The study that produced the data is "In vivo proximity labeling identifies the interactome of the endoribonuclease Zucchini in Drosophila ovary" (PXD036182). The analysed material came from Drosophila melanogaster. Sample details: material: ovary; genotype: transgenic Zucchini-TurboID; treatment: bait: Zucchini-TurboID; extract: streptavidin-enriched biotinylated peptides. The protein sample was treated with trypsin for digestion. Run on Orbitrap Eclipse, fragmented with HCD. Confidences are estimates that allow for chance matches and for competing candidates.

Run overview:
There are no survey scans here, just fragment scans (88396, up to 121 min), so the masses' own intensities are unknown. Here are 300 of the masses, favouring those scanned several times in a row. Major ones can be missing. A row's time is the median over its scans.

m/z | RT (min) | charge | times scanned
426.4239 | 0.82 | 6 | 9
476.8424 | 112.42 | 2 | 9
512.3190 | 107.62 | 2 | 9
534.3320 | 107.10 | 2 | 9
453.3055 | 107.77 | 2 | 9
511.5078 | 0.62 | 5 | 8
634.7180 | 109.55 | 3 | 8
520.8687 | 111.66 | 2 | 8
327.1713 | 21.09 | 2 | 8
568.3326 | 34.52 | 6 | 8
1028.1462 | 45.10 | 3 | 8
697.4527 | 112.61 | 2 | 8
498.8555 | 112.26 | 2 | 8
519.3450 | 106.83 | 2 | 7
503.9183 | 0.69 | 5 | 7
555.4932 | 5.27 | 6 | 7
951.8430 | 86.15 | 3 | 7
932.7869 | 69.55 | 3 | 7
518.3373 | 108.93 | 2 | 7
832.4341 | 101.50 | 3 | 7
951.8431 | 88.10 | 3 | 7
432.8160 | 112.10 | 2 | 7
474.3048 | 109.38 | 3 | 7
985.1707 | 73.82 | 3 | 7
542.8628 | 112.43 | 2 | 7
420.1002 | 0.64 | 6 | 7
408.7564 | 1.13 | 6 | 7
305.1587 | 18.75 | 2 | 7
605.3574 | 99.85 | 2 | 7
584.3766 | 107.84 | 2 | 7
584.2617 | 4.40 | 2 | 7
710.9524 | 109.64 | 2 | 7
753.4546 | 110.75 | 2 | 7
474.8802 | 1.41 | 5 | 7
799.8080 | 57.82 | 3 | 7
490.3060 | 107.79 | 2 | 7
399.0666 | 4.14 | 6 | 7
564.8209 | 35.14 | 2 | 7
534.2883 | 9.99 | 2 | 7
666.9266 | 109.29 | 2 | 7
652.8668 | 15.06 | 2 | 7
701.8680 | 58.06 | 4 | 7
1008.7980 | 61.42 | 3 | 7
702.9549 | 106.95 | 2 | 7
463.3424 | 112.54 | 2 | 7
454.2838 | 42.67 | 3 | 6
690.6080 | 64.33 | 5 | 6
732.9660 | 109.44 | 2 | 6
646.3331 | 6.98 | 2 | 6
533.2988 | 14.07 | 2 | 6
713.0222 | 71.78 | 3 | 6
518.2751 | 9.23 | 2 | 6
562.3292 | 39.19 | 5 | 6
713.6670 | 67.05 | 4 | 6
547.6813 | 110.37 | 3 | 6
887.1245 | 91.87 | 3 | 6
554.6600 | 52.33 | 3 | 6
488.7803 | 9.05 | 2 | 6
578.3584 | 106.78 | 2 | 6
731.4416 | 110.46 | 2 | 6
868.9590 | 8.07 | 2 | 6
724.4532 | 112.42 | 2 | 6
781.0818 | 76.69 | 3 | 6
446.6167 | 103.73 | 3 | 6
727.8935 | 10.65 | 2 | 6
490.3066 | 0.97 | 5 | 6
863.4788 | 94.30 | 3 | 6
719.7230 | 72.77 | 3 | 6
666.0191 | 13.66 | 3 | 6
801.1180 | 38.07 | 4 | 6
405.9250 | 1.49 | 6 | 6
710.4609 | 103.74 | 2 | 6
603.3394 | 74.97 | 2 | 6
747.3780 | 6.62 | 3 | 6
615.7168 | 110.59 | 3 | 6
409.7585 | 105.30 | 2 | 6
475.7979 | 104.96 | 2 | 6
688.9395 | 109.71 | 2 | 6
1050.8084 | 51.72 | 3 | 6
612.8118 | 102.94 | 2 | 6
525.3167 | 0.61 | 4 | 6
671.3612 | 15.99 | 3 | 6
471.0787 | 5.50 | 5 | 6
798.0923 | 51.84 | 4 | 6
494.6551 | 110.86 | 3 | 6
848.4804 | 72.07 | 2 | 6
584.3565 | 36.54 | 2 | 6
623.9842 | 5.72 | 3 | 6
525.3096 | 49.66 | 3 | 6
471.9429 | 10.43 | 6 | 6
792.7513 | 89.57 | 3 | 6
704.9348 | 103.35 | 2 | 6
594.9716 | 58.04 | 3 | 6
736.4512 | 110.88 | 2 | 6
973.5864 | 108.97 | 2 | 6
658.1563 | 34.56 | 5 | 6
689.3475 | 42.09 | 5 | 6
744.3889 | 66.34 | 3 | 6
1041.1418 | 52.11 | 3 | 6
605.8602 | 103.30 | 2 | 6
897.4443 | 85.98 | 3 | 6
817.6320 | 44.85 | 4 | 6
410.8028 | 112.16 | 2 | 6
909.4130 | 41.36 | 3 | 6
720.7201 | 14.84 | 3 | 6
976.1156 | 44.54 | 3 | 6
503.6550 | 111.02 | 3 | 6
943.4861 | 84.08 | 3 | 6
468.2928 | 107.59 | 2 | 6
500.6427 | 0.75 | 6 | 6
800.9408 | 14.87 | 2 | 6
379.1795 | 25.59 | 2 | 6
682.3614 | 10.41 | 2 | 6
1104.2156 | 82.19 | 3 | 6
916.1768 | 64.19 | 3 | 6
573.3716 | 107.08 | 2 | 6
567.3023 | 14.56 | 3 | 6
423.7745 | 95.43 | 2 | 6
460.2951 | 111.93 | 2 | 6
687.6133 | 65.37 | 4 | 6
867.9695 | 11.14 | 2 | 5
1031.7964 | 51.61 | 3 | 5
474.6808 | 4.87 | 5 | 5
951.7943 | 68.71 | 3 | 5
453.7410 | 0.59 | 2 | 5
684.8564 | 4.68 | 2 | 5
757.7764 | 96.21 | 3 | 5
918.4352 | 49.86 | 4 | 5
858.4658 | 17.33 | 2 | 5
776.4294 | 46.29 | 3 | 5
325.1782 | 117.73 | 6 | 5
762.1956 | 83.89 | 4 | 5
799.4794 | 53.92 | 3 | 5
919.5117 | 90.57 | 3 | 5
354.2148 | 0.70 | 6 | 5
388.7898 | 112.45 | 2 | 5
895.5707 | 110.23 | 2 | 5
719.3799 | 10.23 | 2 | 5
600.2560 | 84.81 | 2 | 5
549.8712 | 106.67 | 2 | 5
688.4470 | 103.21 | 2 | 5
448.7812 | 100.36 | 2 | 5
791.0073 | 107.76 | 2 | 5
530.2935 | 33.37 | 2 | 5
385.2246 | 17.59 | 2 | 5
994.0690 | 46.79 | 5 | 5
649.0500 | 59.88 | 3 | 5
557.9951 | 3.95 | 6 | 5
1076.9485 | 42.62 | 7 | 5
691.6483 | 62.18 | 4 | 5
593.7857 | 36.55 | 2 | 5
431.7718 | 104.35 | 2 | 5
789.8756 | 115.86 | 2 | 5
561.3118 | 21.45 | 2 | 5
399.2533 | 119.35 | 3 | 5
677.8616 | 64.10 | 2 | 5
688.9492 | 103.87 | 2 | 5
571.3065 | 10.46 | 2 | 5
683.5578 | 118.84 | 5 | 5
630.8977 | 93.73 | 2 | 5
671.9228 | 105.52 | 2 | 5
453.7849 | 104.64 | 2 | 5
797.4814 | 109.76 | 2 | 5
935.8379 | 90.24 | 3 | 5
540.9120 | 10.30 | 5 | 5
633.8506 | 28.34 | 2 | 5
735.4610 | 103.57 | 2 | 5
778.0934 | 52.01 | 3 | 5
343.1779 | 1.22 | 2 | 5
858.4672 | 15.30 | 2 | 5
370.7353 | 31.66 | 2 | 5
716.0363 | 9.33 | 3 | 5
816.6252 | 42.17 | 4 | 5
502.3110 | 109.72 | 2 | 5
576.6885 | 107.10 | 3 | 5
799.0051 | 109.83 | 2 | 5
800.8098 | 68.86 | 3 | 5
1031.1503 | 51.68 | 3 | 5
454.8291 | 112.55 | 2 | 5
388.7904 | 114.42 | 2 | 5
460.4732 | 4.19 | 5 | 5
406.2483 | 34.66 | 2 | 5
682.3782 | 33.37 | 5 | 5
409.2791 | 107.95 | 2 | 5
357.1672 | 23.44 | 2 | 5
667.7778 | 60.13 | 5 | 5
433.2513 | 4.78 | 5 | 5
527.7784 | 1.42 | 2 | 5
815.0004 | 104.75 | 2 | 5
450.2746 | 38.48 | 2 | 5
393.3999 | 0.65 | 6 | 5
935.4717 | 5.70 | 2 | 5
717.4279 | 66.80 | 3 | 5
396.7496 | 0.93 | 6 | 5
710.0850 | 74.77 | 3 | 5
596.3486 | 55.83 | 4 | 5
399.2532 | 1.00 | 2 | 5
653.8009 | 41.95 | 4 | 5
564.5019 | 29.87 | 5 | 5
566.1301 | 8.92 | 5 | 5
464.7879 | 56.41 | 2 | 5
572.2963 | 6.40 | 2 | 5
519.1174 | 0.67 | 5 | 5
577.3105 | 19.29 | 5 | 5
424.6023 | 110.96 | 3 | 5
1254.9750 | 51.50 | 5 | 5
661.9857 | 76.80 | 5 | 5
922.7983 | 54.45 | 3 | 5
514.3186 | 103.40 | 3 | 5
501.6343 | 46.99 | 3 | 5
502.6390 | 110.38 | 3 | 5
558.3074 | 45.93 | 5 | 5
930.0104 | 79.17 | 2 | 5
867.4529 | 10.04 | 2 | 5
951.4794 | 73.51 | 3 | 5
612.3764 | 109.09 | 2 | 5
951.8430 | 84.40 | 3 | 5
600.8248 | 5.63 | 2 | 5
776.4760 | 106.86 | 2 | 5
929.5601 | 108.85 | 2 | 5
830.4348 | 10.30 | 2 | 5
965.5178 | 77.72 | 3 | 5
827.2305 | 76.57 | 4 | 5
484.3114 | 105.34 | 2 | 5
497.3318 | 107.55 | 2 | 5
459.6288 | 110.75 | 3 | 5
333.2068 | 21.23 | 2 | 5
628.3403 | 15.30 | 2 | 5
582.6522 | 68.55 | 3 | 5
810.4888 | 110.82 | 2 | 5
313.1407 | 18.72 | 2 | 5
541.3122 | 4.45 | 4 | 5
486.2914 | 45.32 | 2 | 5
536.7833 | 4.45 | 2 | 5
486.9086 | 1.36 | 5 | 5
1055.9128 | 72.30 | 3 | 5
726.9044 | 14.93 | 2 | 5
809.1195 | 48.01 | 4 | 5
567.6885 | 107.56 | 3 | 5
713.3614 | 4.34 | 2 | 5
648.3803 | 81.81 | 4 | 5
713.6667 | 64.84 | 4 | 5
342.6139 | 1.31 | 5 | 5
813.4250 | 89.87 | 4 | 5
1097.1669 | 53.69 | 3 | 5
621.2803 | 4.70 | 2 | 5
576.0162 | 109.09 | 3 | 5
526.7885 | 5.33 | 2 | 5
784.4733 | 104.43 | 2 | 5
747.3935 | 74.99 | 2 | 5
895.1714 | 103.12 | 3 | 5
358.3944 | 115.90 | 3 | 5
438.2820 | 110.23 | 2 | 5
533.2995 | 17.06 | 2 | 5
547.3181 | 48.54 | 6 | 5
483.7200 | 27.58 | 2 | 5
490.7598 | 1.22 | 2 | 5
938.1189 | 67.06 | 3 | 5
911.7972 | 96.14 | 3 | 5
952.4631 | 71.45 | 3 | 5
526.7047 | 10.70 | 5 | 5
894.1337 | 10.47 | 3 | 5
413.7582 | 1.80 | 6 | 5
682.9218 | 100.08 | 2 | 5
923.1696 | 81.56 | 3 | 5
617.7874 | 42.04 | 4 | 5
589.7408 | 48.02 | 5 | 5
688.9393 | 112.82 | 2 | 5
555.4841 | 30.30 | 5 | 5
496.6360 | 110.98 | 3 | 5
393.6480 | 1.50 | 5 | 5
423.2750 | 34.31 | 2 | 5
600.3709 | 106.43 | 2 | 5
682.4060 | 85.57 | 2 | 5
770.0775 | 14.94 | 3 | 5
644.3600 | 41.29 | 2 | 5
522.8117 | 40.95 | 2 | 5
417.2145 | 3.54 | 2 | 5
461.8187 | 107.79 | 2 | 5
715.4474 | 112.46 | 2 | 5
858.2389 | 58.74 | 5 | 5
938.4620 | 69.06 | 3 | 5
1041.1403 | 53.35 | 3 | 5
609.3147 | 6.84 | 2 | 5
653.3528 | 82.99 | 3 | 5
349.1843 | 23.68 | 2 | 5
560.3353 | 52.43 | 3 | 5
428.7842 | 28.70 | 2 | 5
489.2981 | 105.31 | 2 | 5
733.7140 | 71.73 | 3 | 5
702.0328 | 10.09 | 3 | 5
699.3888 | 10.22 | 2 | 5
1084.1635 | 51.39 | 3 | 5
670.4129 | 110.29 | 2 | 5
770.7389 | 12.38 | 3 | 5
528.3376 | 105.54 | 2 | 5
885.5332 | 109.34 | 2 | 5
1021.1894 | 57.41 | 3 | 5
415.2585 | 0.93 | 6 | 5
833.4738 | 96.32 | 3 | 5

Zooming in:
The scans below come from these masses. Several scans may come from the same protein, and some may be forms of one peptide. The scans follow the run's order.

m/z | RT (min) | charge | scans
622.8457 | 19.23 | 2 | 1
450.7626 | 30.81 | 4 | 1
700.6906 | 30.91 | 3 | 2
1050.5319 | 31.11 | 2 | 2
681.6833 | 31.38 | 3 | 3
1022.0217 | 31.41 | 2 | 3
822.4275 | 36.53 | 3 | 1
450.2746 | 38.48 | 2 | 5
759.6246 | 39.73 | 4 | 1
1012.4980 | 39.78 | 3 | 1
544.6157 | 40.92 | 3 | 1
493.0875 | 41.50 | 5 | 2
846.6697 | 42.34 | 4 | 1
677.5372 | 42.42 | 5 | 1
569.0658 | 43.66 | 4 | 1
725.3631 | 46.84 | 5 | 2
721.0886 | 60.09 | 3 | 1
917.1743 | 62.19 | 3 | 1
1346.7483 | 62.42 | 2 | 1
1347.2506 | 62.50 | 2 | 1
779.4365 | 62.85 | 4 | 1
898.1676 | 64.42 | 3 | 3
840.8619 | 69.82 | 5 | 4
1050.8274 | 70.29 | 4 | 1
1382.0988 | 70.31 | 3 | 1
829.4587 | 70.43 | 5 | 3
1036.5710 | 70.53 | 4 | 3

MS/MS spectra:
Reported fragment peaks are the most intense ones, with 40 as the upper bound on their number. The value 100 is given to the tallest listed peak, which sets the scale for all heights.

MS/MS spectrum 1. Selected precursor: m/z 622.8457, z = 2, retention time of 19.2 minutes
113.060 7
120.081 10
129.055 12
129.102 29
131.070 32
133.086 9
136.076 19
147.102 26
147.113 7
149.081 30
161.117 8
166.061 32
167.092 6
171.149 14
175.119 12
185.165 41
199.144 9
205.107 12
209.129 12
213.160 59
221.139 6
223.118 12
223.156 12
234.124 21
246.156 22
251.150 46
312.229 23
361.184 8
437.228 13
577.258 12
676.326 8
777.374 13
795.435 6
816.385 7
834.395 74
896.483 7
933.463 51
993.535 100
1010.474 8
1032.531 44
Proposed peptide: IVVVGTVTDDAR
P(correct): 99%
Source protein: Large ribosomal subunit protein eL18 (RpL18, Q9VS34)
What each peak is: y1 (175.119) | y2 (246.156) | y3 (361.184) | y5 (577.258) | y6 (676.326) | y7 (777.374) | y8 (834.395) | y9 (933.463) | y10 (1032.531) | b2 (213.160) | b3 (312.229) | y8-H2O (816.385) | a2 (185.165) | int(VV-CO) (171.149) | int(VV) (199.144)

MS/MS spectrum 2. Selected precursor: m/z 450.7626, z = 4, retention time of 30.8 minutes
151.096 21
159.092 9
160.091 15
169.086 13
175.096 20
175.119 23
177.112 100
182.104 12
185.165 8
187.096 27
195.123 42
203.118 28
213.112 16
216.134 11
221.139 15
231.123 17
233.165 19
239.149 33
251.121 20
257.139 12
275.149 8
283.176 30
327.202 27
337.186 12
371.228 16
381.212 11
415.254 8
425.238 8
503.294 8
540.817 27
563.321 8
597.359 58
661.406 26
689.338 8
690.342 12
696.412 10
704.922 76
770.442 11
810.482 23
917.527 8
Proposed peptide: LFMSKINRPPLSLQR
P(correct): 99%
Source protein: Large ribosomal subunit protein eL18 (RpL18, Q9VS34)
What each peak is: y1 (175.119) | y4 (503.294) | y7 (810.482) | y9²⁺ (540.817) | y10²⁺ (597.359) | y11²⁺ (661.406) | y12²⁺ (704.922) | y13²⁺ (770.442) | a2 (233.165)

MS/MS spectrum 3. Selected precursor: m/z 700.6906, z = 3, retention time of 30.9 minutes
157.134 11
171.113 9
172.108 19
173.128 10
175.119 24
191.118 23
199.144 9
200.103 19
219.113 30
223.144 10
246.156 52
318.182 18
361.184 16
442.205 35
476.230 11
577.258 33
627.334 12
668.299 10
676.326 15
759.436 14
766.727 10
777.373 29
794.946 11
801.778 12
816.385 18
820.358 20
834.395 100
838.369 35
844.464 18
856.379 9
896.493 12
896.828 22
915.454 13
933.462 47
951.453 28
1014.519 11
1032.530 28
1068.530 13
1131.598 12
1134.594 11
Compared with scan 1, the neutral mass is about 855.37 Da heavier. Recurring here: scan 1's y2, y3, y5, y6, y7, y8, y9 and y10. Shifted by that mass: that scan's b2 to 1068.530 (b10 here).
Proposed peptide: [+57.0215]-AANQPESTIVVVGTVTDDAR
P(correct): 70%
Source protein: Large ribosomal subunit protein eL18 (RpL18, Q9VS34), if the peptide is right
What each peak is: y1 (175.119) | y2 (246.156) | y3 (361.184) | y5 (577.258) | y6 (676.326) | y7 (777.373) | y8 (834.395) | y9 (933.462) | y10 (1032.530) | y11 (1131.598) | b2 (200.103) | b4 (442.205) | b6 (668.299) | b8 (856.379) | b10 (1068.530) | y8-H2O (816.385) | y9-H2O (915.454) | y10-H2O (1014.519) | b8-H2O (838.369) | b9-H2O (951.453) | a2 (172.108) | int(VV) (199.144) | int(PESTIV) (627.334)

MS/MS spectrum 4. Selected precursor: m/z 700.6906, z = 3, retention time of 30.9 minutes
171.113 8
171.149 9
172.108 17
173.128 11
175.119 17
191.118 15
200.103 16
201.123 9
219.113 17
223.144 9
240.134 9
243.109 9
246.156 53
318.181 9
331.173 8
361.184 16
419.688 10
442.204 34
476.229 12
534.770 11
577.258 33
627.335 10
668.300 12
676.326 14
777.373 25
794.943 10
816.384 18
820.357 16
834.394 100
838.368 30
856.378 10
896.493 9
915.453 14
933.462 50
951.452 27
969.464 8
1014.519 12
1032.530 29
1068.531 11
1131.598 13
Against scan 1, this peptide measures about 855.37 Da heavier. Shared peaks include that scan's y2, y3, y5, y6, y7, y8, y9 and y10. Shifted by that mass: scan 1's b2 to 1068.531 (b10 here).
Proposed peptide: [+57.0215]-AANQPESTIVVVGTVTDDAR
P(correct): 60%
Source protein: Large ribosomal subunit protein eL18 (RpL18, Q9VS34), if the peptide is right
What each peak is: y1 (175.119) | y2 (246.156) | y3 (361.184) | y5 (577.258) | y6 (676.326) | y7 (777.373) | y8 (834.394) | y9 (933.462) | y10 (1032.530) | y11 (1131.598) | b2 (200.103) | b4 (442.204) | b6 (668.300) | b8 (856.378) | b9 (969.464) | b10 (1068.531) | y8-H2O (816.384) | y9-H2O (915.453) | y10-H2O (1014.519) | b8-H2O (838.368) | b9-H2O (951.452) | a2 (172.108) | int(TV-CO) (173.128) | int(TV) (201.123) | int(NQ) (243.109) | int(PESTIV) (627.335)

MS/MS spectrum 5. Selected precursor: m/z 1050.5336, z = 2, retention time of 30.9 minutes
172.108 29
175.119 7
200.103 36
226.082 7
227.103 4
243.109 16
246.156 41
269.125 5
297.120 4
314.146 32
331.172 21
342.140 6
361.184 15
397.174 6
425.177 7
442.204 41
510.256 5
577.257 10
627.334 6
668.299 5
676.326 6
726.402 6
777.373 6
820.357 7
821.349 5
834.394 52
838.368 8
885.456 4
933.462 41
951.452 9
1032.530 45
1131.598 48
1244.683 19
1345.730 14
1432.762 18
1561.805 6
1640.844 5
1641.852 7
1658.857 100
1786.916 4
Compared with scan 1, this peptide measures about 855.38 Da heavier. Shared peaks include scan 1's y2, y3, y5, y6, y7, y8, y9 and y10.
Proposed peptide: [+57.0215]-AANQPESTIVVVGTVTDDAR
P(correct): 70%
Source protein: Large ribosomal subunit protein eL18 (RpL18, Q9VS34), if the peptide is right
What each peak is: y1 (175.119) | y2 (246.156) | y3 (361.184) | y5 (577.257) | y6 (676.326) | y7 (777.373) | y8 (834.394) | y9 (933.462) | y10 (1032.530) | y11 (1131.598) | y12 (1244.683) | y13 (1345.730) | y14 (1432.762) | y15 (1561.805) | y16 (1658.857) | y17 (1786.916) | b2 (200.103) | b3 (314.146) | b4 (442.204) | b6 (668.299) | y16-H2O (1640.844) | y17-NH3²⁺ (885.456) | b3-NH3 (297.120) | b4-NH3 (425.177) | b8-H2O (838.368) | b9-H2O (951.452) | a2 (172.108) | int(PE) (227.103) | int(NQ) (243.109) | int(PESTIV) (627.334) | y16-H2O iso1 (1641.852)

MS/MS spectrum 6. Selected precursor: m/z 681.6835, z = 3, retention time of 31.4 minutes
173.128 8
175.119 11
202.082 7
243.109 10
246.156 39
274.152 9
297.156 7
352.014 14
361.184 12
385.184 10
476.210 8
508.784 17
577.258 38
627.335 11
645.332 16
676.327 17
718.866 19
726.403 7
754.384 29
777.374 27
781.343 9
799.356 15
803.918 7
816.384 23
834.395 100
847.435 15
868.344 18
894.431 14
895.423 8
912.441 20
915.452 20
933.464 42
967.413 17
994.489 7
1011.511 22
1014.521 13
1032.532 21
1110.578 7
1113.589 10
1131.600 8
Compared with scan 1, this peptide measures about 798.35 Da heavier. Shared peaks include scan 1's y2, y3, y5, y6, y7, y8, y9 and y10. Shifted by that mass: scan 1's b2 to 1011.511 (b10 here), b3 to 1110.578 (b11 here).
Proposed peptide: AANQPESTIVVVGTVTDDAR
P(correct): 99%
Source protein: Large ribosomal subunit protein eL18 (RpL18, Q9VS34)
What each peak is: y1 (175.119) | y2 (246.156) | y3 (361.184) | y4 (476.210) | y5 (577.258) | y6 (676.327) | y7 (777.374) | y8 (834.395) | y9 (933.464) | y10 (1032.532) | y11 (1131.600) | b4 (385.184) | b8 (799.356) | b9 (912.441) | b10 (1011.511) | b11 (1110.578) | y8-H2O (816.384) | y9-H2O (915.452) | y10-H2O (1014.521) | y11-H2O (1113.589) | b8-H2O (781.343) | b9-H2O (894.431) | b9-NH3 (895.423) | b10-NH3 (994.489) | int(NQ) (243.109) | int(PESTIV) (627.335)

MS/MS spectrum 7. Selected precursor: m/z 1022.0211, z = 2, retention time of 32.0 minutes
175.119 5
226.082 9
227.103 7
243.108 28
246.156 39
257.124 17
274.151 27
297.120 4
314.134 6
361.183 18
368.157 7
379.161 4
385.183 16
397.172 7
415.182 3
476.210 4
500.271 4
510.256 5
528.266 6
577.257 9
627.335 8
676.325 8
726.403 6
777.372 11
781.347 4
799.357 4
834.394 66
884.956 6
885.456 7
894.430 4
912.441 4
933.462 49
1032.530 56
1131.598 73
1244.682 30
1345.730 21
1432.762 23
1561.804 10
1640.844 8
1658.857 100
Same neutral mass as scan 6, in a different charge state. Recurring here: scan 6's y4, y5, y6, y7, y8, y9, y10 and y11.
Proposed peptide: AANQPESTIVVVGTVTDDAR
P(correct): 99%
Source protein: Large ribosomal subunit protein eL18 (RpL18, Q9VS34)
What each peak is: y1 (175.119) | y2 (246.156) | y3 (361.183) | y4 (476.210) | y5 (577.257) | y6 (676.325) | y7 (777.372) | y8 (834.394) | y9 (933.462) | y10 (1032.530) | y11 (1131.598) | y12 (1244.682) | y13 (1345.730) | y14 (1432.762) | y15 (1561.804) | y16 (1658.857) | b3 (257.124) | b4 (385.183) | b8 (799.357) | b9 (912.441) | y16-H2O (1640.844) | y17-H2O²⁺ (884.956) | y17-NH3²⁺ (885.456) | b4-NH3 (368.157) | b8-H2O (781.347) | b9-H2O (894.430) | int(PE) (227.103) | int(NQ) (243.108) | int(PES) (314.134) | int(PEST) (415.182) | int(PESTI) (528.266) | int(PESTIV) (627.335)

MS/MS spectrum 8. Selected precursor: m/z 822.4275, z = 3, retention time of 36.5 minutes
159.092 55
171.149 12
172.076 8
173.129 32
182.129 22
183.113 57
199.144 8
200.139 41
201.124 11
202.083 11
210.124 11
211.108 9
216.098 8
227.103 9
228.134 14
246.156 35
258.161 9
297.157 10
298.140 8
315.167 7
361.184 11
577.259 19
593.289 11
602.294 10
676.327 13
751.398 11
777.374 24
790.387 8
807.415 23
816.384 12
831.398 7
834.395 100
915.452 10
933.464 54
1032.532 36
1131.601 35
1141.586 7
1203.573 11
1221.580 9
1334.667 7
Against scan 6, the neutral mass is about 422.23 Da heavier. Recurring here: that scan's y3, y5, y6, y7, y8, y9, y10 and y11. Shifted by that mass: scan 6's b4 to 807.415 (b7 here), b8 to 1221.580 (b11 here), b9 to 1334.667 (b12 here).
Proposed peptide: FFKAANQPESTIVVVGTVTDDAR
P(correct): 99%
Source protein: Large ribosomal subunit protein eL18 (RpL18, Q9VS34)
What each peak is: y2 (246.156) | y3 (361.184) | y5 (577.259) | y6 (676.327) | y7 (777.374) | y8 (834.395) | y9 (933.464) | y10 (1032.532) | y11 (1131.601) | b7 (807.415) | b11 (1221.580) | b12 (1334.667) | y8-H2O (816.384) | y9-H2O (915.452) | b7-NH3 (790.387) | b11-H2O (1203.573) | b11-H2O²⁺ (602.294) | int(VV-CO) (171.149) | int(TV-CO) (173.129) | int(TV-H2O) (183.113) | int(VV) (199.144) | int(KA) (200.139) | int(TV) (201.124) | int(PE) (227.103)

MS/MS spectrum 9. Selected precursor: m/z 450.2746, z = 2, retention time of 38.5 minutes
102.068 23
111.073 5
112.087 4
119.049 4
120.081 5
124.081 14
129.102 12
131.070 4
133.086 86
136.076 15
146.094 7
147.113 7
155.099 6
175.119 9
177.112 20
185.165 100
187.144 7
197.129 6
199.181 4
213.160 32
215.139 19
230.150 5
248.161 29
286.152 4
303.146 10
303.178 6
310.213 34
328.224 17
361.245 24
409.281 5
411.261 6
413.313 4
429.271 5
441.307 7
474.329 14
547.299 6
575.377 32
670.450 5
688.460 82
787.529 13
Proposed peptide: no confident match

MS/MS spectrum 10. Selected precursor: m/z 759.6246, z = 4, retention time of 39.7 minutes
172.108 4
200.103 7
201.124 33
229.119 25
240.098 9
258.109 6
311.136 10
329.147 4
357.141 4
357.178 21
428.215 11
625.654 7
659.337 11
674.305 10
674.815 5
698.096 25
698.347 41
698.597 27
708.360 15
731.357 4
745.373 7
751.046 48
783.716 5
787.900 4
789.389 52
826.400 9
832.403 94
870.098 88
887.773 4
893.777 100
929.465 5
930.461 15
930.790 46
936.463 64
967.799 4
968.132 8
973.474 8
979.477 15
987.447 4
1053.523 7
Proposed peptide: VEQALEDQFTSGRILAC[+57.0215]ISSRPGQC[+57.0215]GR
P(correct): 99%
Source protein: Small ribosomal subunit protein eS8 (RpS8, Q8MLY8)
What each peak is: y6 (674.305) | y12²⁺ (674.815) | y17³⁺ (625.654) | y18³⁺ (659.337) | y19³⁺ (708.360) | y20³⁺ (751.046) | y21³⁺ (789.389) | y22³⁺ (832.403) | y23³⁺ (870.098) | y24³⁺ (893.777) | y25³⁺ (936.463) | y26³⁺ (979.477) | b2 (229.119) | b3 (357.178) | b4 (428.215) | b13²⁺ (731.357) | b14²⁺ (787.900) | y6-NH3²⁺ (329.147) | y9-NH3 (987.447) | y17-NH3²⁺ (929.465) | y19-NH3²⁺ (1053.523) | a2 (201.124) | int(QA-CO) (172.108) | int(QA) (200.103) | int(EQ-H2O) (240.098) | int(EQ) (258.109)

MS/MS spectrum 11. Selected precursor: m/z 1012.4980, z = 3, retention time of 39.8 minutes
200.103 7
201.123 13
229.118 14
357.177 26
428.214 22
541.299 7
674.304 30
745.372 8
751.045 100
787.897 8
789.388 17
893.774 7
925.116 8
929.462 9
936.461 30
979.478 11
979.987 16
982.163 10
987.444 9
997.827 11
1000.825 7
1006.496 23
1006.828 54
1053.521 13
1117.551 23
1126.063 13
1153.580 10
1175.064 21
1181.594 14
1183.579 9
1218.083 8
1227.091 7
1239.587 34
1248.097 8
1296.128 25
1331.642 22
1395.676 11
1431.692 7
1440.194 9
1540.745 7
Same neutral mass as scan 10, at another charge and at about the same time. The peaks in common include that scan's b2, b3, b4, b14²⁺, y6, y24³⁺, y25³⁺ and y26³⁺.
Proposed peptide: VEQALEDQFTSGRILAC[+57.0215]ISSRPGQC[+57.0215]GR
P(correct): 90%
Source protein: Small ribosomal subunit protein eS8 (RpS8, Q8MLY8)
What each peak is: y6 (674.304) | y10 (1117.551) | y20²⁺ (1126.063) | y21²⁺ (1183.579) | y22²⁺ (1248.097) | y24³⁺ (893.774) | y25³⁺ (936.461) | y26³⁺ (979.478) | b2 (229.118) | b3 (357.177) | b4 (428.214) | b5 (541.299) | b14²⁺ (787.897) | b21²⁺ (1181.594) | y9-NH3 (987.444) | y17-NH3²⁺ (929.462) | y18-NH3²⁺ (979.987) | y19-NH3²⁺ (1053.521) | y21-NH3²⁺ (1175.064) | y22-NH3²⁺ (1239.587) | y23-NH3²⁺ (1296.128) | y24-NH3²⁺ (1331.642) | y25-NH3²⁺ (1395.676) | a2 (201.123) | precursor-H2O³⁺ (1006.496) | precursor-NH3³⁺ (1006.828) | int(QA) (200.103)

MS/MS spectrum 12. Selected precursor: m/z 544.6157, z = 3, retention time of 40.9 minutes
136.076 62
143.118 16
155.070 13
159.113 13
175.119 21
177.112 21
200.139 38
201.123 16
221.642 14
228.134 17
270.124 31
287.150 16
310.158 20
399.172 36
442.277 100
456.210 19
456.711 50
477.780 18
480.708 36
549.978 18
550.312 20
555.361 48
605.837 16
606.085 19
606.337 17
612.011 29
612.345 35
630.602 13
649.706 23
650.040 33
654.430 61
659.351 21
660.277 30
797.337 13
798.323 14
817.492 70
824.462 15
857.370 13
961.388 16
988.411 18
Proposed peptide: QWYEAHYVLPLGR
P(correct): 99%
Source protein: Small ribosomal subunit protein eS8 (RpS8, Q8MLY8)
What each peak is: y1 (175.119) | y4 (442.277) | y4²⁺ (221.642) | y5 (555.361) | y6 (654.430) | y7 (817.492) | y8²⁺ (477.780) | y11²⁺ (659.351) | b5-H2O (660.277) | b6-H2O (797.337) | b6-NH3 (798.323) | b6-H2O²⁺ (399.172) | b7-NH3 (961.388) | b7-H2O²⁺ (480.708) | a2 (287.150) | immonium Y (136.076)

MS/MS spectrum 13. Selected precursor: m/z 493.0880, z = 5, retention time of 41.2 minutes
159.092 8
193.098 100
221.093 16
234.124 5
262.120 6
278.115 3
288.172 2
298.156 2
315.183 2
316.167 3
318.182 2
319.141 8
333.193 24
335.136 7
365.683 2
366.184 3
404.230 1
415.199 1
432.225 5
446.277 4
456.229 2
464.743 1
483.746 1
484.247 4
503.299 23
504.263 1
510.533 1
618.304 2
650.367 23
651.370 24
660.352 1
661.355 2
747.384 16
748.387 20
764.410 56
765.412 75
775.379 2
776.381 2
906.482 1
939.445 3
Proposed peptide: LLVVPKLTVC[+57.0215]ALH[+57.0215]VTQTARER
P(correct): 20%
Next best: [+57.0215]-LLVVPKLTVC[+57.0215]ALHVTQTARER (10%)
Source protein: Large ribosomal subunit protein eL18 (RpL18, Q9VS34), if the peptide is right
What each peak is (top candidate): y15²⁺ (906.482) | y11-NH3²⁺ (661.355)

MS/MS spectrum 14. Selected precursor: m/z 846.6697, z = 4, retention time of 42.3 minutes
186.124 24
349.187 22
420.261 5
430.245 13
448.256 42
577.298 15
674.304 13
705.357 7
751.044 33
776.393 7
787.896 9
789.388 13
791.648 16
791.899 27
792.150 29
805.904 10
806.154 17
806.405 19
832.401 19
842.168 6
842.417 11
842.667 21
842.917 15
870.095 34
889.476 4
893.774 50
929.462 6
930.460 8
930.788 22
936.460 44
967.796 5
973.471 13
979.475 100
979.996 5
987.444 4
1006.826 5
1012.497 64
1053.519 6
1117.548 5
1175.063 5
Compared with scan 11, the neutral mass is about 348.18 Da heavier. Shared peaks include scan 11's y6, y10, y24³⁺ and y26³⁺. Shifted by that mass: scan 11's b2 to 577.298 (b5 here), b3 to 705.357 (b6 here), b4 to 776.393 (b7 here), b5 to 889.476 (b8 here).
Proposed peptide: YGKVEQALEDQFTSGRILAC[+57.0215]ISSRPGQC[+57.0215]GR
P(correct): 90%
Source protein: Small ribosomal subunit protein eS8 (RpS8, Q8MLY8)
What each peak is: y6 (674.304) | y10 (1117.548) | y14²⁺ (787.896) | y20³⁺ (751.044) | y21³⁺ (789.388) | y22³⁺ (832.401) | y23³⁺ (870.095) | y24³⁺ (893.774) | y26³⁺ (979.475) | y27³⁺ (1012.497) | y28⁴⁺ (791.648) | y29⁴⁺ (805.904) | b3 (349.187) | b4 (448.256) | b5 (577.298) | b6 (705.357) | b7 (776.393) | b8 (889.476) | y9-NH3 (987.444) | y17-NH3²⁺ (929.462) | y19-NH3²⁺ (1053.519) | y21-NH3²⁺ (1175.063) | b4-H2O (430.245) | a4 (420.261) | precursor-H2O⁴⁺ (842.168) | precursor-NH3⁴⁺ (842.417) | int(GK) (186.124) | y28⁴⁺ iso1 (791.899) | y28⁴⁺ iso2 (792.150) | y29⁴⁺ iso1 (806.154) | y29⁴⁺ iso2 (806.405) | precursor-NH3⁴⁺ iso1 (842.667) | precursor-NH3⁴⁺ iso2 (842.917)

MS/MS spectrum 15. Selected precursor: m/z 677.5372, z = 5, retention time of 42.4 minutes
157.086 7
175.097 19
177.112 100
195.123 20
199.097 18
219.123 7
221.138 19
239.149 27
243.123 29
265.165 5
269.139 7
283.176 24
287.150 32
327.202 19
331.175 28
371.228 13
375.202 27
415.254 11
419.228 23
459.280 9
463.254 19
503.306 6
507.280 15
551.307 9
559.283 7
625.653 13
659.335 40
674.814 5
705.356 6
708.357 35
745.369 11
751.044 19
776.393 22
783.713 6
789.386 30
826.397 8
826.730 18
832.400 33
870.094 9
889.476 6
Same neutral mass as scan 14, at another charge and at about the same time. The peaks in common include scan 14's b6, b7, b8, y20³⁺, y21³⁺, y22³⁺ and y23³⁺.
Proposed peptide: YGKVEQALEDQFTSGRILAC[+57.0215]ISSRPGQC[+57.0215]GR
P(correct): 90%
Source protein: Small ribosomal subunit protein eS8 (RpS8, Q8MLY8)
What each peak is: y10²⁺ (559.283) | y12²⁺ (674.814) | y17³⁺ (625.653) | y18³⁺ (659.335) | y19³⁺ (708.357) | y20³⁺ (751.044) | y21³⁺ (789.386) | y22³⁺ (832.400) | y23³⁺ (870.094) | b3²⁺ (175.097) | b6 (705.356) | b7 (776.393) | b8 (889.476) | b3-H2O (331.175)

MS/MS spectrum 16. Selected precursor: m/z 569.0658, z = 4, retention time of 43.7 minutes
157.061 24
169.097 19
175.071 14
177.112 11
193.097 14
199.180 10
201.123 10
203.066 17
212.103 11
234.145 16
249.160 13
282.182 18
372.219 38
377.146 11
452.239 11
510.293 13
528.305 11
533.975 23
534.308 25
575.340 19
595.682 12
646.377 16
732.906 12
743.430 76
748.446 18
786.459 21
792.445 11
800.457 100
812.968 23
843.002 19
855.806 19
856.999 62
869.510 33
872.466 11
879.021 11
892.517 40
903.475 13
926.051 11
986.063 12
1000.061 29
Proposed peptide: SDGYILEGKELEFYLKKIK
P(correct): 90%
Source protein: Small ribosomal subunit protein eS8 (RpS8, Q8MLY8)
What each peak is: y12²⁺ (748.446) | y13²⁺ (812.968) | y14²⁺ (869.510) | y15²⁺ (926.051) | b2 (203.066) | a2 (175.071)

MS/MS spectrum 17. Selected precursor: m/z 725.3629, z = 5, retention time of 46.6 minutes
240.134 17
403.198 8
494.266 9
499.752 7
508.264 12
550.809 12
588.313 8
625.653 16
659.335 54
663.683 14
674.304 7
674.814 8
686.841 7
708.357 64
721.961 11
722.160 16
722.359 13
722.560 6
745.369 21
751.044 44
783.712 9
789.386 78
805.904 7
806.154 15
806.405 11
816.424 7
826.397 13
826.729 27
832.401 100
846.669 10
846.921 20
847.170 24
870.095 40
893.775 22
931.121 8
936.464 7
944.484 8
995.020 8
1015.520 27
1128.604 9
Relative to scan 14, this peptide measures about 239.13 Da heavier. The peaks in common include that scan's y6, y20³⁺, y21³⁺, y22³⁺, y23³⁺ and y24³⁺. Moved by the same mass: that scan's b3 to 588.313 (b5 here), b5 to 816.424 (b7 here), b6 to 944.484 (b8 here), b7 to 1015.520 (b9 here), b8 to 1128.604 (b10 here).
Proposed peptide: [-17.0265]-QKYGKVEQALEDQFTSGRILAC[+57.0215]ISSRPGQC[+57.0215]GR
P(correct): 90%
Source protein: Small ribosomal subunit protein eS8 (RpS8, Q8MLY8)
What each peak is: y6 (674.304) | y12²⁺ (674.814) | y17³⁺ (625.653) | y18³⁺ (659.335) | y19³⁺ (708.357) | y20³⁺ (751.044) | y21³⁺ (789.386) | y22³⁺ (832.401) | y23³⁺ (870.095) | y24³⁺ (893.775) | y25³⁺ (936.464) | b2 (240.134) | b3 (403.198) | b5 (588.313) | b7 (816.424) | b8 (944.484) | b9 (1015.520) | b9²⁺ (508.264) | b10 (1128.604) | b12²⁺ (686.841) | b9-NH3²⁺ (499.752) | precursor-NH3⁵⁺ (721.961) | precursor-NH3⁵⁺ iso1 (722.160) | precursor-NH3⁵⁺ iso2 (722.359) | precursor-NH3⁵⁺ iso3 (722.560)

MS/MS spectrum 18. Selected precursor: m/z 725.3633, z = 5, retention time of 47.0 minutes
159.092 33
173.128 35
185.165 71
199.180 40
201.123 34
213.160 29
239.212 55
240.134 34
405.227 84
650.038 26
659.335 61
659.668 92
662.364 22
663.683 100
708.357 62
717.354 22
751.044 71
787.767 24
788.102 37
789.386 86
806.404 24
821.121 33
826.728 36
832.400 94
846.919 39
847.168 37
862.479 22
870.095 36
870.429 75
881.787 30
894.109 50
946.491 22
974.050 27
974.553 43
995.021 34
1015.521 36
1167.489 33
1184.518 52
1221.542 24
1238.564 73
The same precursor as scan 17 and at about the same time. Shared peaks include that scan's b2, b9, y18³⁺, y19³⁺, y20³⁺, y21³⁺, y22³⁺ and y23³⁺.
Proposed peptide: [-17.0265]-QKYGKVEQALEDQFTSGRILAC[+57.0215]ISSRPGQC[+57.0215]GR
P(correct): 60%
Source protein: Small ribosomal subunit protein eS8 (RpS8, Q8MLY8), if the peptide is right
What each peak is: y18³⁺ (659.335) | y19³⁺ (708.357) | y20³⁺ (751.044) | y21³⁺ (789.386) | y22³⁺ (832.400) | y23³⁺ (870.095) | b2 (240.134) | b9 (1015.521) | y18³⁺ iso1 (659.668) | y23³⁺ iso1 (870.429)

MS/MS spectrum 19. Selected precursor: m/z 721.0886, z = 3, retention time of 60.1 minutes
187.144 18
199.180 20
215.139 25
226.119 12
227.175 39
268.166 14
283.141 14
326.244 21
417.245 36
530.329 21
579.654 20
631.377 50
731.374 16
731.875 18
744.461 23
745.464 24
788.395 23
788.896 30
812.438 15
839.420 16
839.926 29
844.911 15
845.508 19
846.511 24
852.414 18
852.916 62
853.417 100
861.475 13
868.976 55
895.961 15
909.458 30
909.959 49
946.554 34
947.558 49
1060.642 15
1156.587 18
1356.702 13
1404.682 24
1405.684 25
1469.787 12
Proposed peptide: LLVVPK[+42.0106]LTVC[+57.0215]ALHVTQTAR
P(correct): 90%
Source protein: Large ribosomal subunit protein eL18 (RpL18, Q9VS34)
What each peak is: y7 (812.438) | y10 (1156.587) | y12 (1356.702) | y13 (1469.787) | y15²⁺ (868.976) | b2 (227.175) | b3 (326.244) | a2 (199.180)
Likely also present: GDKPTTIVREFTDNELITTLTIGNVK (4+), giving y4 (417.245) | y5 (530.329) | y6 (631.377) | y7 (744.461) | y8 (845.508) | y9 (946.554)

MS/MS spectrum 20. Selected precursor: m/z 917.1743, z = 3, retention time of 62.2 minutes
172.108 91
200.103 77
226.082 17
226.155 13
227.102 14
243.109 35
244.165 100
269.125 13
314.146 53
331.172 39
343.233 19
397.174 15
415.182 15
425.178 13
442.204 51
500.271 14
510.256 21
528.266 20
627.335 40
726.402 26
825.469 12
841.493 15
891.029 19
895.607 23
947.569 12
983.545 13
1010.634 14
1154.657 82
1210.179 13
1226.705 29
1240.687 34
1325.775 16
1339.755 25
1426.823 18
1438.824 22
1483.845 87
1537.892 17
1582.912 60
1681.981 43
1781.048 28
Proposed peptide: [+57.0215]-AANQPESTIVVVGTVTDDARLLVVPK
P(correct): 70%
Source protein: Large ribosomal subunit protein eL18 (RpL18, Q9VS34), if the peptide is right
What each peak is: y2 (244.165) | y3 (343.233) | y8 (895.607) | y9 (1010.634) | y11 (1226.705) | y12 (1325.775) | y13 (1426.823) | y14 (1483.845) | y15 (1582.912) | y16 (1681.981) | y16²⁺ (841.493) | y17 (1781.048) | y17²⁺ (891.029) | y18²⁺ (947.569) | y22²⁺ (1154.657) | b2 (200.103) | b3 (314.146) | b4 (442.204) | y2-H2O (226.155) | y23-NH3²⁺ (1210.179) | b4-NH3 (425.178) | a2 (172.108) | int(PE) (227.102) | int(NQ) (243.109) | int(PEST) (415.182) | int(PESTI) (528.266) | int(PESTIV) (627.335)

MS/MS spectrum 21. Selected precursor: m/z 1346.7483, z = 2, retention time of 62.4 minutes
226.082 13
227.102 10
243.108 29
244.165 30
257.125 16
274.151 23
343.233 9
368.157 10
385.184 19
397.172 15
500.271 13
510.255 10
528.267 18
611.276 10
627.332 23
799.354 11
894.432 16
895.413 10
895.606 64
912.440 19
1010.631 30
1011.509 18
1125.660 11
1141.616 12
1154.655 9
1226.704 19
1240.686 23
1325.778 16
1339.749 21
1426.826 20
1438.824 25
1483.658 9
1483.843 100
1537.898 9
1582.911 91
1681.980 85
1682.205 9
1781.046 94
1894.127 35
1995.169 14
Compared with scan 6, this peptide measures about 649.45 Da heavier. Shared peaks include scan 6's b4, b8, b9 and b10. Moved by the same mass: scan 6's y2 to 895.606 (y8 here), y3 to 1010.631 (y9 here), y4 to 1125.660 (y10 here), y5 to 1226.704 (y11 here), y6 to 1325.778 (y12 here).
Proposed peptide: AANQPESTIVVVGTVTDDARLLVVPK
P(correct): 99%
Source protein: Large ribosomal subunit protein eL18 (RpL18, Q9VS34)
What each peak is: y2 (244.165) | y3 (343.233) | y8 (895.606) | y9 (1010.631) | y10 (1125.660) | y11 (1226.704) | y12 (1325.778) | y13 (1426.826) | y14 (1483.843) | y15 (1582.911) | y16 (1681.980) | y17 (1781.046) | y18 (1894.127) | y19 (1995.169) | y22²⁺ (1154.655) | b3 (257.125) | b4 (385.184) | b6 (611.276) | b8 (799.354) | b9 (912.440) | b10 (1011.509) | b4-NH3 (368.157) | b9-H2O (894.432) | b9-NH3 (895.413) | int(PE) (227.102) | int(NQ) (243.108) | int(PESTI) (528.267) | int(PESTIV) (627.332)

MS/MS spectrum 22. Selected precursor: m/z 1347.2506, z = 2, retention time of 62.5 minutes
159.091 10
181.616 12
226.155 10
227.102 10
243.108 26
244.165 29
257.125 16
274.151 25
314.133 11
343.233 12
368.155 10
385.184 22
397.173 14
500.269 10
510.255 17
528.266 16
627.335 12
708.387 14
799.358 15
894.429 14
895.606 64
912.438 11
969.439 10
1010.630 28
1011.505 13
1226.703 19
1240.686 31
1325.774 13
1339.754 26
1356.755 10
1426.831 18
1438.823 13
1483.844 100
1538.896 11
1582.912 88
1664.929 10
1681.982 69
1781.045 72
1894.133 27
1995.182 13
Proposed peptide: AANQPESTIVVVGTVTDDARLLVVPK as its M+1 isotope
P(correct): 99%
Source protein: Large ribosomal subunit protein eL18 (RpL18, Q9VS34)
What each peak is: y2 (244.165) | y3 (343.233) | y8 (895.606) | y9 (1010.630) | y11 (1226.703) | y12 (1325.774) | y13 (1426.831) | y14 (1483.844) | y15 (1582.912) | y16 (1681.982) | y17 (1781.045) | y18 (1894.133) | y19 (1995.182) | b3 (257.125) | b4 (385.184) | b8 (799.358) | b9 (912.438) | b10 (1011.505) | y2-H2O (226.155) | b4-NH3 (368.155) | b9-H2O (894.429) | int(PE) (227.102) | int(NQ) (243.108) | int(PES) (314.133) | int(PESTI) (528.266) | int(PESTIV) (627.335)

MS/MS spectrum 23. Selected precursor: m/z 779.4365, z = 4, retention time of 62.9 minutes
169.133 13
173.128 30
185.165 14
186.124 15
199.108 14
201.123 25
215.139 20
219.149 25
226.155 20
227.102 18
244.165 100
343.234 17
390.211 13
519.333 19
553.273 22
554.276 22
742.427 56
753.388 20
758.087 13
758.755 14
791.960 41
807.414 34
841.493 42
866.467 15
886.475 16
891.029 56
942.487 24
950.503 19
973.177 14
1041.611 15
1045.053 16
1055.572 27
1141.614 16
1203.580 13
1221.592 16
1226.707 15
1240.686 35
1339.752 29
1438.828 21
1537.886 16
Against scan 21, the neutral mass is about 422.23 Da heavier. Shared peaks include scan 21's y2, y3 and y11. Moved by the same mass: that scan's b4 to 807.414 (b7 here), b8 to 1221.592 (b11 here).
Proposed peptide: FFKAANQPESTIVVVGTVTDDARLLVVPK
P(correct): 90%
Source protein: Large ribosomal subunit protein eL18 (RpL18, Q9VS34)
What each peak is: y2 (244.165) | y3 (343.234) | y11 (1226.707) | y14²⁺ (742.427) | y15²⁺ (791.960) | y16²⁺ (841.493) | y17²⁺ (891.029) | y20²⁺ (1041.611) | b7 (807.414) | b11 (1221.592) | y2-H2O (226.155) | b11-H2O (1203.580) | b17-H2O²⁺ (886.475) | int(TV-CO) (173.128) | int(PE-CO) (199.108) | int(TV) (201.123) | int(TI) (215.139) | int(PE) (227.102)

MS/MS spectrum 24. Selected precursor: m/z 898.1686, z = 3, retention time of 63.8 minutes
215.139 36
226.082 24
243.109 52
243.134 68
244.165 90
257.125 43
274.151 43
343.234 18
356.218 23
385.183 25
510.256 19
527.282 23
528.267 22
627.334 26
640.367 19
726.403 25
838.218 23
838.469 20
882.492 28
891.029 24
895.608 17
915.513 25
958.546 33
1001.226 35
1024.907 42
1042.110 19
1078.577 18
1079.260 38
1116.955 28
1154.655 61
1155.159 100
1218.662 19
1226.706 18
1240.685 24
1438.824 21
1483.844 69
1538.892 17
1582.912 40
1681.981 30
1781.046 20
Same neutral mass as scan 21, at another charge. Recurring here: that scan's y3, y8, y11, y14, y15, y16, y17 and y22²⁺.
Proposed peptide: AANQPESTIVVVGTVTDDARLLVVPK
P(correct): 90%
Source protein: Large ribosomal subunit protein eL18 (RpL18, Q9VS34)
What each peak is: y2 (244.165) | y3 (343.234) | y8 (895.608) | y11 (1226.706) | y14 (1483.844) | y15 (1582.912) | y16 (1681.981) | y17 (1781.046) | y17²⁺ (891.029) | y22²⁺ (1154.655) | b3 (257.125) | b4 (385.183) | int(PESTI) (528.267) | int(PESTIV) (627.334) | y22²⁺ iso1 (1155.159)

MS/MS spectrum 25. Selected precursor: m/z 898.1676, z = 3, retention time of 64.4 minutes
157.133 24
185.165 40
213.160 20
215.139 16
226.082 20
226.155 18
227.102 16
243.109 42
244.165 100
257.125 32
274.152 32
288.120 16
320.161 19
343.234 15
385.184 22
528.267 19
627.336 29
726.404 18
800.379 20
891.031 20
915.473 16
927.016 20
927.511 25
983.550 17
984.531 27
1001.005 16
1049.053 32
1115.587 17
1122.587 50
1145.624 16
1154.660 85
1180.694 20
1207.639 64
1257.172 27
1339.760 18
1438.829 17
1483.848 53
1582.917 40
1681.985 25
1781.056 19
Same neutral mass as scan 21, at another charge, but 2 min later. The peaks in common include that scan's b4, y2, y3, y14, y15, y16, y17 and y22²⁺.
Proposed peptide: AANQPESTIVVVGTVTDDARLLVVPK
P(correct): 90%
Source protein: Large ribosomal subunit protein eL18 (RpL18, Q9VS34)
What each peak is: y2 (244.165) | y3 (343.234) | y14 (1483.848) | y15 (1582.917) | y16 (1681.985) | y17 (1781.056) | y17²⁺ (891.031) | y22²⁺ (1154.660) | b3 (257.125) | b4 (385.184) | y2-H2O (226.155) | int(PESTI) (528.267) | int(PESTIV) (627.336)

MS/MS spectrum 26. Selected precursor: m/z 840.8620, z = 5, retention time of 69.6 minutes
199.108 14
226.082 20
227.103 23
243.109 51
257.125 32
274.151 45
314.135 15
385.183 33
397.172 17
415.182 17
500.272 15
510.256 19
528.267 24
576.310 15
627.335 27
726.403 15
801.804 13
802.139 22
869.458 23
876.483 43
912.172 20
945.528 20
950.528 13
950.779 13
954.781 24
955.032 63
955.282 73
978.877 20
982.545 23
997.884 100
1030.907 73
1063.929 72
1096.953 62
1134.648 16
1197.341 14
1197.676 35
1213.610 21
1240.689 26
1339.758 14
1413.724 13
Proposed peptide: AANQPESTIVVVGTVTDDARLLVVPKLTVC[+57.0215]ALH[+57.0215]VTQTAR
P(correct): 40%
Source protein: Large ribosomal subunit protein eL18 (RpL18, Q9VS34), if the peptide is right
What each peak is: y5 (576.310) | y7 (869.458) | y8 (982.545) | y10 (1213.610) | y12 (1413.724) | y15²⁺ (876.483) | y21³⁺ (801.804) | y24³⁺ (912.172) | y26³⁺ (978.877) | y27³⁺ (997.884) | y28³⁺ (1030.907) | y29³⁺ (1063.929) | y30³⁺ (1096.953) | y31³⁺ (1134.648) | y33³⁺ (1197.341) | b3 (257.125) | b4 (385.183) | int(PE-CO) (199.108) | int(PE) (227.103) | int(NQ) (243.109) | int(PES) (314.135) | int(PEST) (415.182) | int(PESTI) (528.267) | int(PESTIV) (627.335) | y21³⁺ iso1 (802.139) | y33³⁺ iso1 (1197.676)

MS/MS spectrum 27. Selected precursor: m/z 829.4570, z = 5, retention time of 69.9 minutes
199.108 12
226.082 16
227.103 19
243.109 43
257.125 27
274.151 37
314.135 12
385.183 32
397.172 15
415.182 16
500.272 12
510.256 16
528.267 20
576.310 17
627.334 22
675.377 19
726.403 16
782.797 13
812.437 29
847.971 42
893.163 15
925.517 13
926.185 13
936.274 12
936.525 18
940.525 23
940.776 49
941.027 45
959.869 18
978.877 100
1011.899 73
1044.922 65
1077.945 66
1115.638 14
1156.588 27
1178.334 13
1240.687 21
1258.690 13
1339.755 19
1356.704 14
Relative to scan 19, this peptide measures about 1982.00 Da heavier. Recurring here: that scan's y7, y10 and y12.
Proposed peptide: AANQPESTIVVVGTVTDDARLLVVPKLTVC[+57.0215]ALHVTQTAR
P(correct): 99%
Source protein: Large ribosomal subunit protein eL18 (RpL18, Q9VS34)
What each peak is: y5 (576.310) | y6 (675.377) | y7 (812.437) | y8 (925.517) | y10 (1156.588) | y12 (1356.704) | y15²⁺ (847.971) | y21³⁺ (782.797) | y24³⁺ (893.163) | y25³⁺ (926.185) | y26³⁺ (959.869) | y27³⁺ (978.877) | y28³⁺ (1011.899) | y29³⁺ (1044.922) | y30³⁺ (1077.945) | y31³⁺ (1115.638) | y33³⁺ (1178.334) | b3 (257.125) | b4 (385.183) | int(PE-CO) (199.108) | int(PE) (227.103) | int(NQ) (243.109) | int(PES) (314.135) | int(PEST) (415.182) | int(PESTI) (528.267) | int(PESTIV) (627.334)

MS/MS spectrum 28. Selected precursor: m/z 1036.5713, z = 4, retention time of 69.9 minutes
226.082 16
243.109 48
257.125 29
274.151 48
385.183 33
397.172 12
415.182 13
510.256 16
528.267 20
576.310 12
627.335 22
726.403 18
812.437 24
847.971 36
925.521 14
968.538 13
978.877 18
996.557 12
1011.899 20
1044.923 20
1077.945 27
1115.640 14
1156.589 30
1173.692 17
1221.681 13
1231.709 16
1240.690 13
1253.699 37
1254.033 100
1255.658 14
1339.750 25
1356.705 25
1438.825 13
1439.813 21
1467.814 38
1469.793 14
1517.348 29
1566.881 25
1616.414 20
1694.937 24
Same neutral mass as scan 27, in a different charge state and at about the same time. Recurring here: that scan's y10, y12, y15²⁺, y27³⁺, y28³⁺, y29³⁺, y30³⁺ and y31³⁺.
Proposed peptide: AANQPESTIVVVGTVTDDARLLVVPKLTVC[+57.0215]ALHVTQTAR
P(correct): 90%
Source protein: Large ribosomal subunit protein eL18 (RpL18, Q9VS34)
What each peak is: y5 (576.310) | y7 (812.437) | y8 (925.521) | y9 (996.557) | y10 (1156.589) | y11 (1255.658) | y12 (1356.705) | y13 (1469.793) | y15 (1694.937) | y15²⁺ (847.971) | y21²⁺ (1173.692) | y27²⁺ (1467.814) | y27³⁺ (978.877) | y28²⁺ (1517.348) | y28³⁺ (1011.899) | y29²⁺ (1566.881) | y29³⁺ (1044.923) | y30²⁺ (1616.414) | y30³⁺ (1077.945) | y31³⁺ (1115.640) | y35³⁺ (1253.699) | b3 (257.125) | b4 (385.183) | int(NQ) (243.109) | int(PEST) (415.182) | int(PESTI) (528.267) | int(PESTIV) (627.335) | y35³⁺ iso1 (1254.033)

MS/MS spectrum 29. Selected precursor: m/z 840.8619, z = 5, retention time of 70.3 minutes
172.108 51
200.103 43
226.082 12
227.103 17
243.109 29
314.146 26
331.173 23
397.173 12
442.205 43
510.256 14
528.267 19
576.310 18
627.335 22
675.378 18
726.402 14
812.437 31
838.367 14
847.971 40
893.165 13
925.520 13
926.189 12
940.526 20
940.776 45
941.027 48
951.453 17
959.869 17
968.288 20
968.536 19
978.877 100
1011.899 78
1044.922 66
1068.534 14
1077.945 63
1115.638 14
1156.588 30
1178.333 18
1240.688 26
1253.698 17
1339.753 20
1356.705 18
Compared with scan 28, the neutral mass is about 57.02 Da heavier. The peaks in common include that scan's y10, y12, y15²⁺, y27³⁺, y28³⁺, y29³⁺, y30³⁺ and y31³⁺. Shifted by that mass: scan 28's b3 to 314.146, b4 to 442.205.
Proposed peptide: [+57.0215]-AANQPESTIVVVGTVTDDARLLVVPKLTVC[+57.0215]ALHVTQTAR
P(correct): 75%
Source protein: Large ribosomal subunit protein eL18 (RpL18, Q9VS34), if the peptide is right
What each peak is: y5 (576.310) | y6 (675.378) | y7 (812.437) | y8 (925.520) | y10 (1156.588) | y12 (1356.705) | y15²⁺ (847.971) | y24³⁺ (893.165) | y25³⁺ (926.189) | y26³⁺ (959.869) | y27³⁺ (978.877) | y28³⁺ (1011.899) | y29³⁺ (1044.922) | y30³⁺ (1077.945) | y31³⁺ (1115.638) | y33³⁺ (1178.333) | b2 (200.103) | b3 (314.146) | b4 (442.205) | b10 (1068.534) | b8-H2O (838.367) | b9-H2O (951.453) | a2 (172.108) | int(PE) (227.103) | int(NQ) (243.109) | int(PESTI) (528.267) | int(PESTIV) (627.335)

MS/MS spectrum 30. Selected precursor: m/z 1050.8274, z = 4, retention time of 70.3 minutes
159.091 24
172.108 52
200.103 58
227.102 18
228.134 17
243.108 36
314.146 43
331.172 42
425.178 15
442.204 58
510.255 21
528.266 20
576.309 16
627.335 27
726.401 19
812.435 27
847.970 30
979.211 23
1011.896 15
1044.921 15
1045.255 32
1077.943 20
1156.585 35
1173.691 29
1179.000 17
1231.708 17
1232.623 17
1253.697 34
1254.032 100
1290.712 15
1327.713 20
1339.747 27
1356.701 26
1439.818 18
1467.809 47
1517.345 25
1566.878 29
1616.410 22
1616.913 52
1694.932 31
Proposed peptide: [+57.0215]-AANQPESTIVVVGTVTDDARLLVVPKLTVC[+57.0215]ALHVTQTAR
P(correct): 35%
Source protein: Large ribosomal subunit protein eL18 (RpL18, Q9VS34), if the peptide is right
What each peak is: y5 (576.309) | y7 (812.435) | y10 (1156.585) | y12 (1356.701) | y15 (1694.932) | y15²⁺ (847.970) | y21²⁺ (1173.691) | y27²⁺ (1467.809) | y28²⁺ (1517.345) | y28³⁺ (1011.896) | y29²⁺ (1566.878) | y29³⁺ (1044.921) | y30²⁺ (1616.410) | y30³⁺ (1077.943) | b2 (200.103) | b3 (314.146) | b4 (442.204) | b4-NH3 (425.178) | a2 (172.108) | int(PE) (227.102) | int(NQ) (243.108) | int(PESTI) (528.266) | int(PESTIV) (627.335) | y29³⁺ iso1 (1045.255) | y30²⁺ iso1 (1616.913)

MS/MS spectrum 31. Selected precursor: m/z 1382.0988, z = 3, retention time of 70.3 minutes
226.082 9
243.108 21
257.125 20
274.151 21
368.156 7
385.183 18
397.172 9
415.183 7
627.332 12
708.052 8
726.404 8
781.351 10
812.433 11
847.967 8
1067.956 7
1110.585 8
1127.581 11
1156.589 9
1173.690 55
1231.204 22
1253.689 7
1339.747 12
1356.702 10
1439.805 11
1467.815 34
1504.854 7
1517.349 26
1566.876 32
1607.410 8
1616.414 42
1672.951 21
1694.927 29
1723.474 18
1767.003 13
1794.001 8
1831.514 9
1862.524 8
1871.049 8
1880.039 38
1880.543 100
Proposed peptide: AANQPESTIVVVGTVTDDARLLVVPKLTVC[+57.0215]ALHVTQTAR as its M+1 isotope
P(correct): 90%
Source protein: Large ribosomal subunit protein eL18 (RpL18, Q9VS34)
What each peak is: y7 (812.433) | y10 (1156.589) | y12 (1356.702) | y15 (1694.927) | y15²⁺ (847.967) | y16 (1794.001) | y21²⁺ (1173.690) | y22²⁺ (1231.204) | y27²⁺ (1467.815) | y28²⁺ (1517.349) | y29²⁺ (1566.876) | y30²⁺ (1616.414) | y31²⁺ (1672.951) | y32²⁺ (1723.474) | y33²⁺ (1767.003) | y34²⁺ (1831.514) | y35²⁺ (1880.039) | b3 (257.125) | b4 (385.183) | b11 (1110.585) | y30-H2O²⁺ (1607.410) | y35-H2O²⁺ (1871.049) | b4-NH3 (368.156) | b8-H2O (781.351) | int(NQ) (243.108) | int(PEST) (415.183) | int(PESTIV) (627.332) | y35²⁺ iso1 (1880.543)

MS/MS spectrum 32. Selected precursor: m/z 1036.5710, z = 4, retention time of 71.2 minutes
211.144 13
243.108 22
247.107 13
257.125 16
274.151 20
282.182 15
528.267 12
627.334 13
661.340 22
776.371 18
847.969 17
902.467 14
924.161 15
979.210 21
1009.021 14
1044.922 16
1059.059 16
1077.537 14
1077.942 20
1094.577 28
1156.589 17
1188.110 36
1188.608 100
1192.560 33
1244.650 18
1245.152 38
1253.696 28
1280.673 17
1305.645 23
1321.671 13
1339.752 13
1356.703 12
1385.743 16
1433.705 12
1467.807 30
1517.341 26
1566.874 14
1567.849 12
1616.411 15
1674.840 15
Same precursor as scan 28. Shared peaks include that scan's y15²⁺, y27²⁺, y28²⁺, y29²⁺, y29³⁺, y30²⁺, y30³⁺ and y35³⁺.
Proposed peptide: AANQPESTIVVVGTVTDDARLLVVPKLTVC[+57.0215]ALHVTQTAR
P(correct): 90%
Source protein: Large ribosomal subunit protein eL18 (RpL18, Q9VS34)
What each peak is: y10 (1156.589) | y12 (1356.703) | y15²⁺ (847.969) | y27²⁺ (1467.807) | y28²⁺ (1517.341) | y29²⁺ (1566.874) | y29³⁺ (1044.922) | y30²⁺ (1616.411) | y30³⁺ (1077.942) | y35³⁺ (1253.696) | b3 (257.125) | int(PESTI) (528.267) | int(PESTIV) (627.334)

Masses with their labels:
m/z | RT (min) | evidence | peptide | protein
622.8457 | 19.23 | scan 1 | IVVVGTVTDDAR | RpL18
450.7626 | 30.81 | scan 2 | LFMSKINRPPLSLQR | RpL18
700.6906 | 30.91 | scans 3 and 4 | [+57.0215]-AANQPESTIVVVGTVTDDAR (uncertain) | RpL18, if the peptide is right
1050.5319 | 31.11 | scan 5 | [+57.0215]-AANQPESTIVVVGTVTDDAR (uncertain) | RpL18, if the peptide is right
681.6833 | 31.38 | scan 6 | AANQPESTIVVVGTVTDDAR | RpL18
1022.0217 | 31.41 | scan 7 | AANQPESTIVVVGTVTDDAR | RpL18
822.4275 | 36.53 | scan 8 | FFKAANQPESTIVVVGTVTDDAR | RpL18
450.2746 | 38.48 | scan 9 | unknown | -
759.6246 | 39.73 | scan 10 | VEQALEDQFTSGRILAC[+57.0215]ISSRPGQC[+57.0215]GR | RpS8
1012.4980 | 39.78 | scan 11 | VEQALEDQFTSGRILAC[+57.0215]ISSRPGQC[+57.0215]GR | RpS8
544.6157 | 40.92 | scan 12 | QWYEAHYVLPLGR | RpS8
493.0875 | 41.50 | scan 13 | LLVVPKLTVC[+57.0215]ALH[+57.0215]VTQTARER (only a guess) | RpL18, if the peptide is right
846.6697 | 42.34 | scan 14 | YGKVEQALEDQFTSGRILAC[+57.0215]ISSRPGQC[+57.0215]GR | RpS8
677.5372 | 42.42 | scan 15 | YGKVEQALEDQFTSGRILAC[+57.0215]ISSRPGQC[+57.0215]GR | RpS8
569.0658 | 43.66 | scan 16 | SDGYILEGKELEFYLKKIK | RpS8
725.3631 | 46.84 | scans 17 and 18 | [-17.0265]-QKYGKVEQALEDQFTSGRILAC[+57.0215]ISSRPGQC[+57.0215]GR | RpS8
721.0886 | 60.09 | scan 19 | LLVVPK[+42.0106]LTVC[+57.0215]ALHVTQTAR | RpL18
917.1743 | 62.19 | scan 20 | [+57.0215]-AANQPESTIVVVGTVTDDARLLVVPK (uncertain) | RpL18, if the peptide is right
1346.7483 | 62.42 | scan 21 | AANQPESTIVVVGTVTDDARLLVVPK | RpL18
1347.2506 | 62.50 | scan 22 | AANQPESTIVVVGTVTDDARLLVVPK as its M+1 isotope | RpL18
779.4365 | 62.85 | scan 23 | FFKAANQPESTIVVVGTVTDDARLLVVPK | RpL18
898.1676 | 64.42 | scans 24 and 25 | AANQPESTIVVVGTVTDDARLLVVPK | RpL18
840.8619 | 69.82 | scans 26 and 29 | [+57.0215]-AANQPESTIVVVGTVTDDARLLVVPKLTVC[+57.0215]ALHVTQTAR (uncertain) | RpL18, if the peptide is right
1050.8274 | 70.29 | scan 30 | [+57.0215]-AANQPESTIVVVGTVTDDARLLVVPKLTVC[+57.0215]ALHVTQTAR (only a guess) | RpL18, if the peptide is right
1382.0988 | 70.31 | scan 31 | AANQPESTIVVVGTVTDDARLLVVPKLTVC[+57.0215]ALHVTQTAR as its M+1 isotope | RpL18
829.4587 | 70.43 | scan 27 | AANQPESTIVVVGTVTDDARLLVVPKLTVC[+57.0215]ALHVTQTAR | RpL18
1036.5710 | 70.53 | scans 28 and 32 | AANQPESTIVVVGTVTDDARLLVVPKLTVC[+57.0215]ALHVTQTAR | RpL18

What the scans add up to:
- Scans 1, 2, 6, 7, 8, 19, 21, 22, 23, 24, 25, 27, 28, 31 and 32: 8 peptides of Large ribosomal subunit protein eL18 (RpL18, Q9VS34). These scans cover residues 51-65 and 69-110 of its 188 residues. Scans 3, 4, 5, 13, 20, 26, 29 and 30 may belong here too.
- Scans 10, 11, 12, 14, 15, 16 and 17: 5 peptides of Small ribosomal subunit protein eS8 (RpS8, Q8MLY8). These scans cover residues 111-123 and 155-205 of its 208 residues. Scan 18 may belong here too.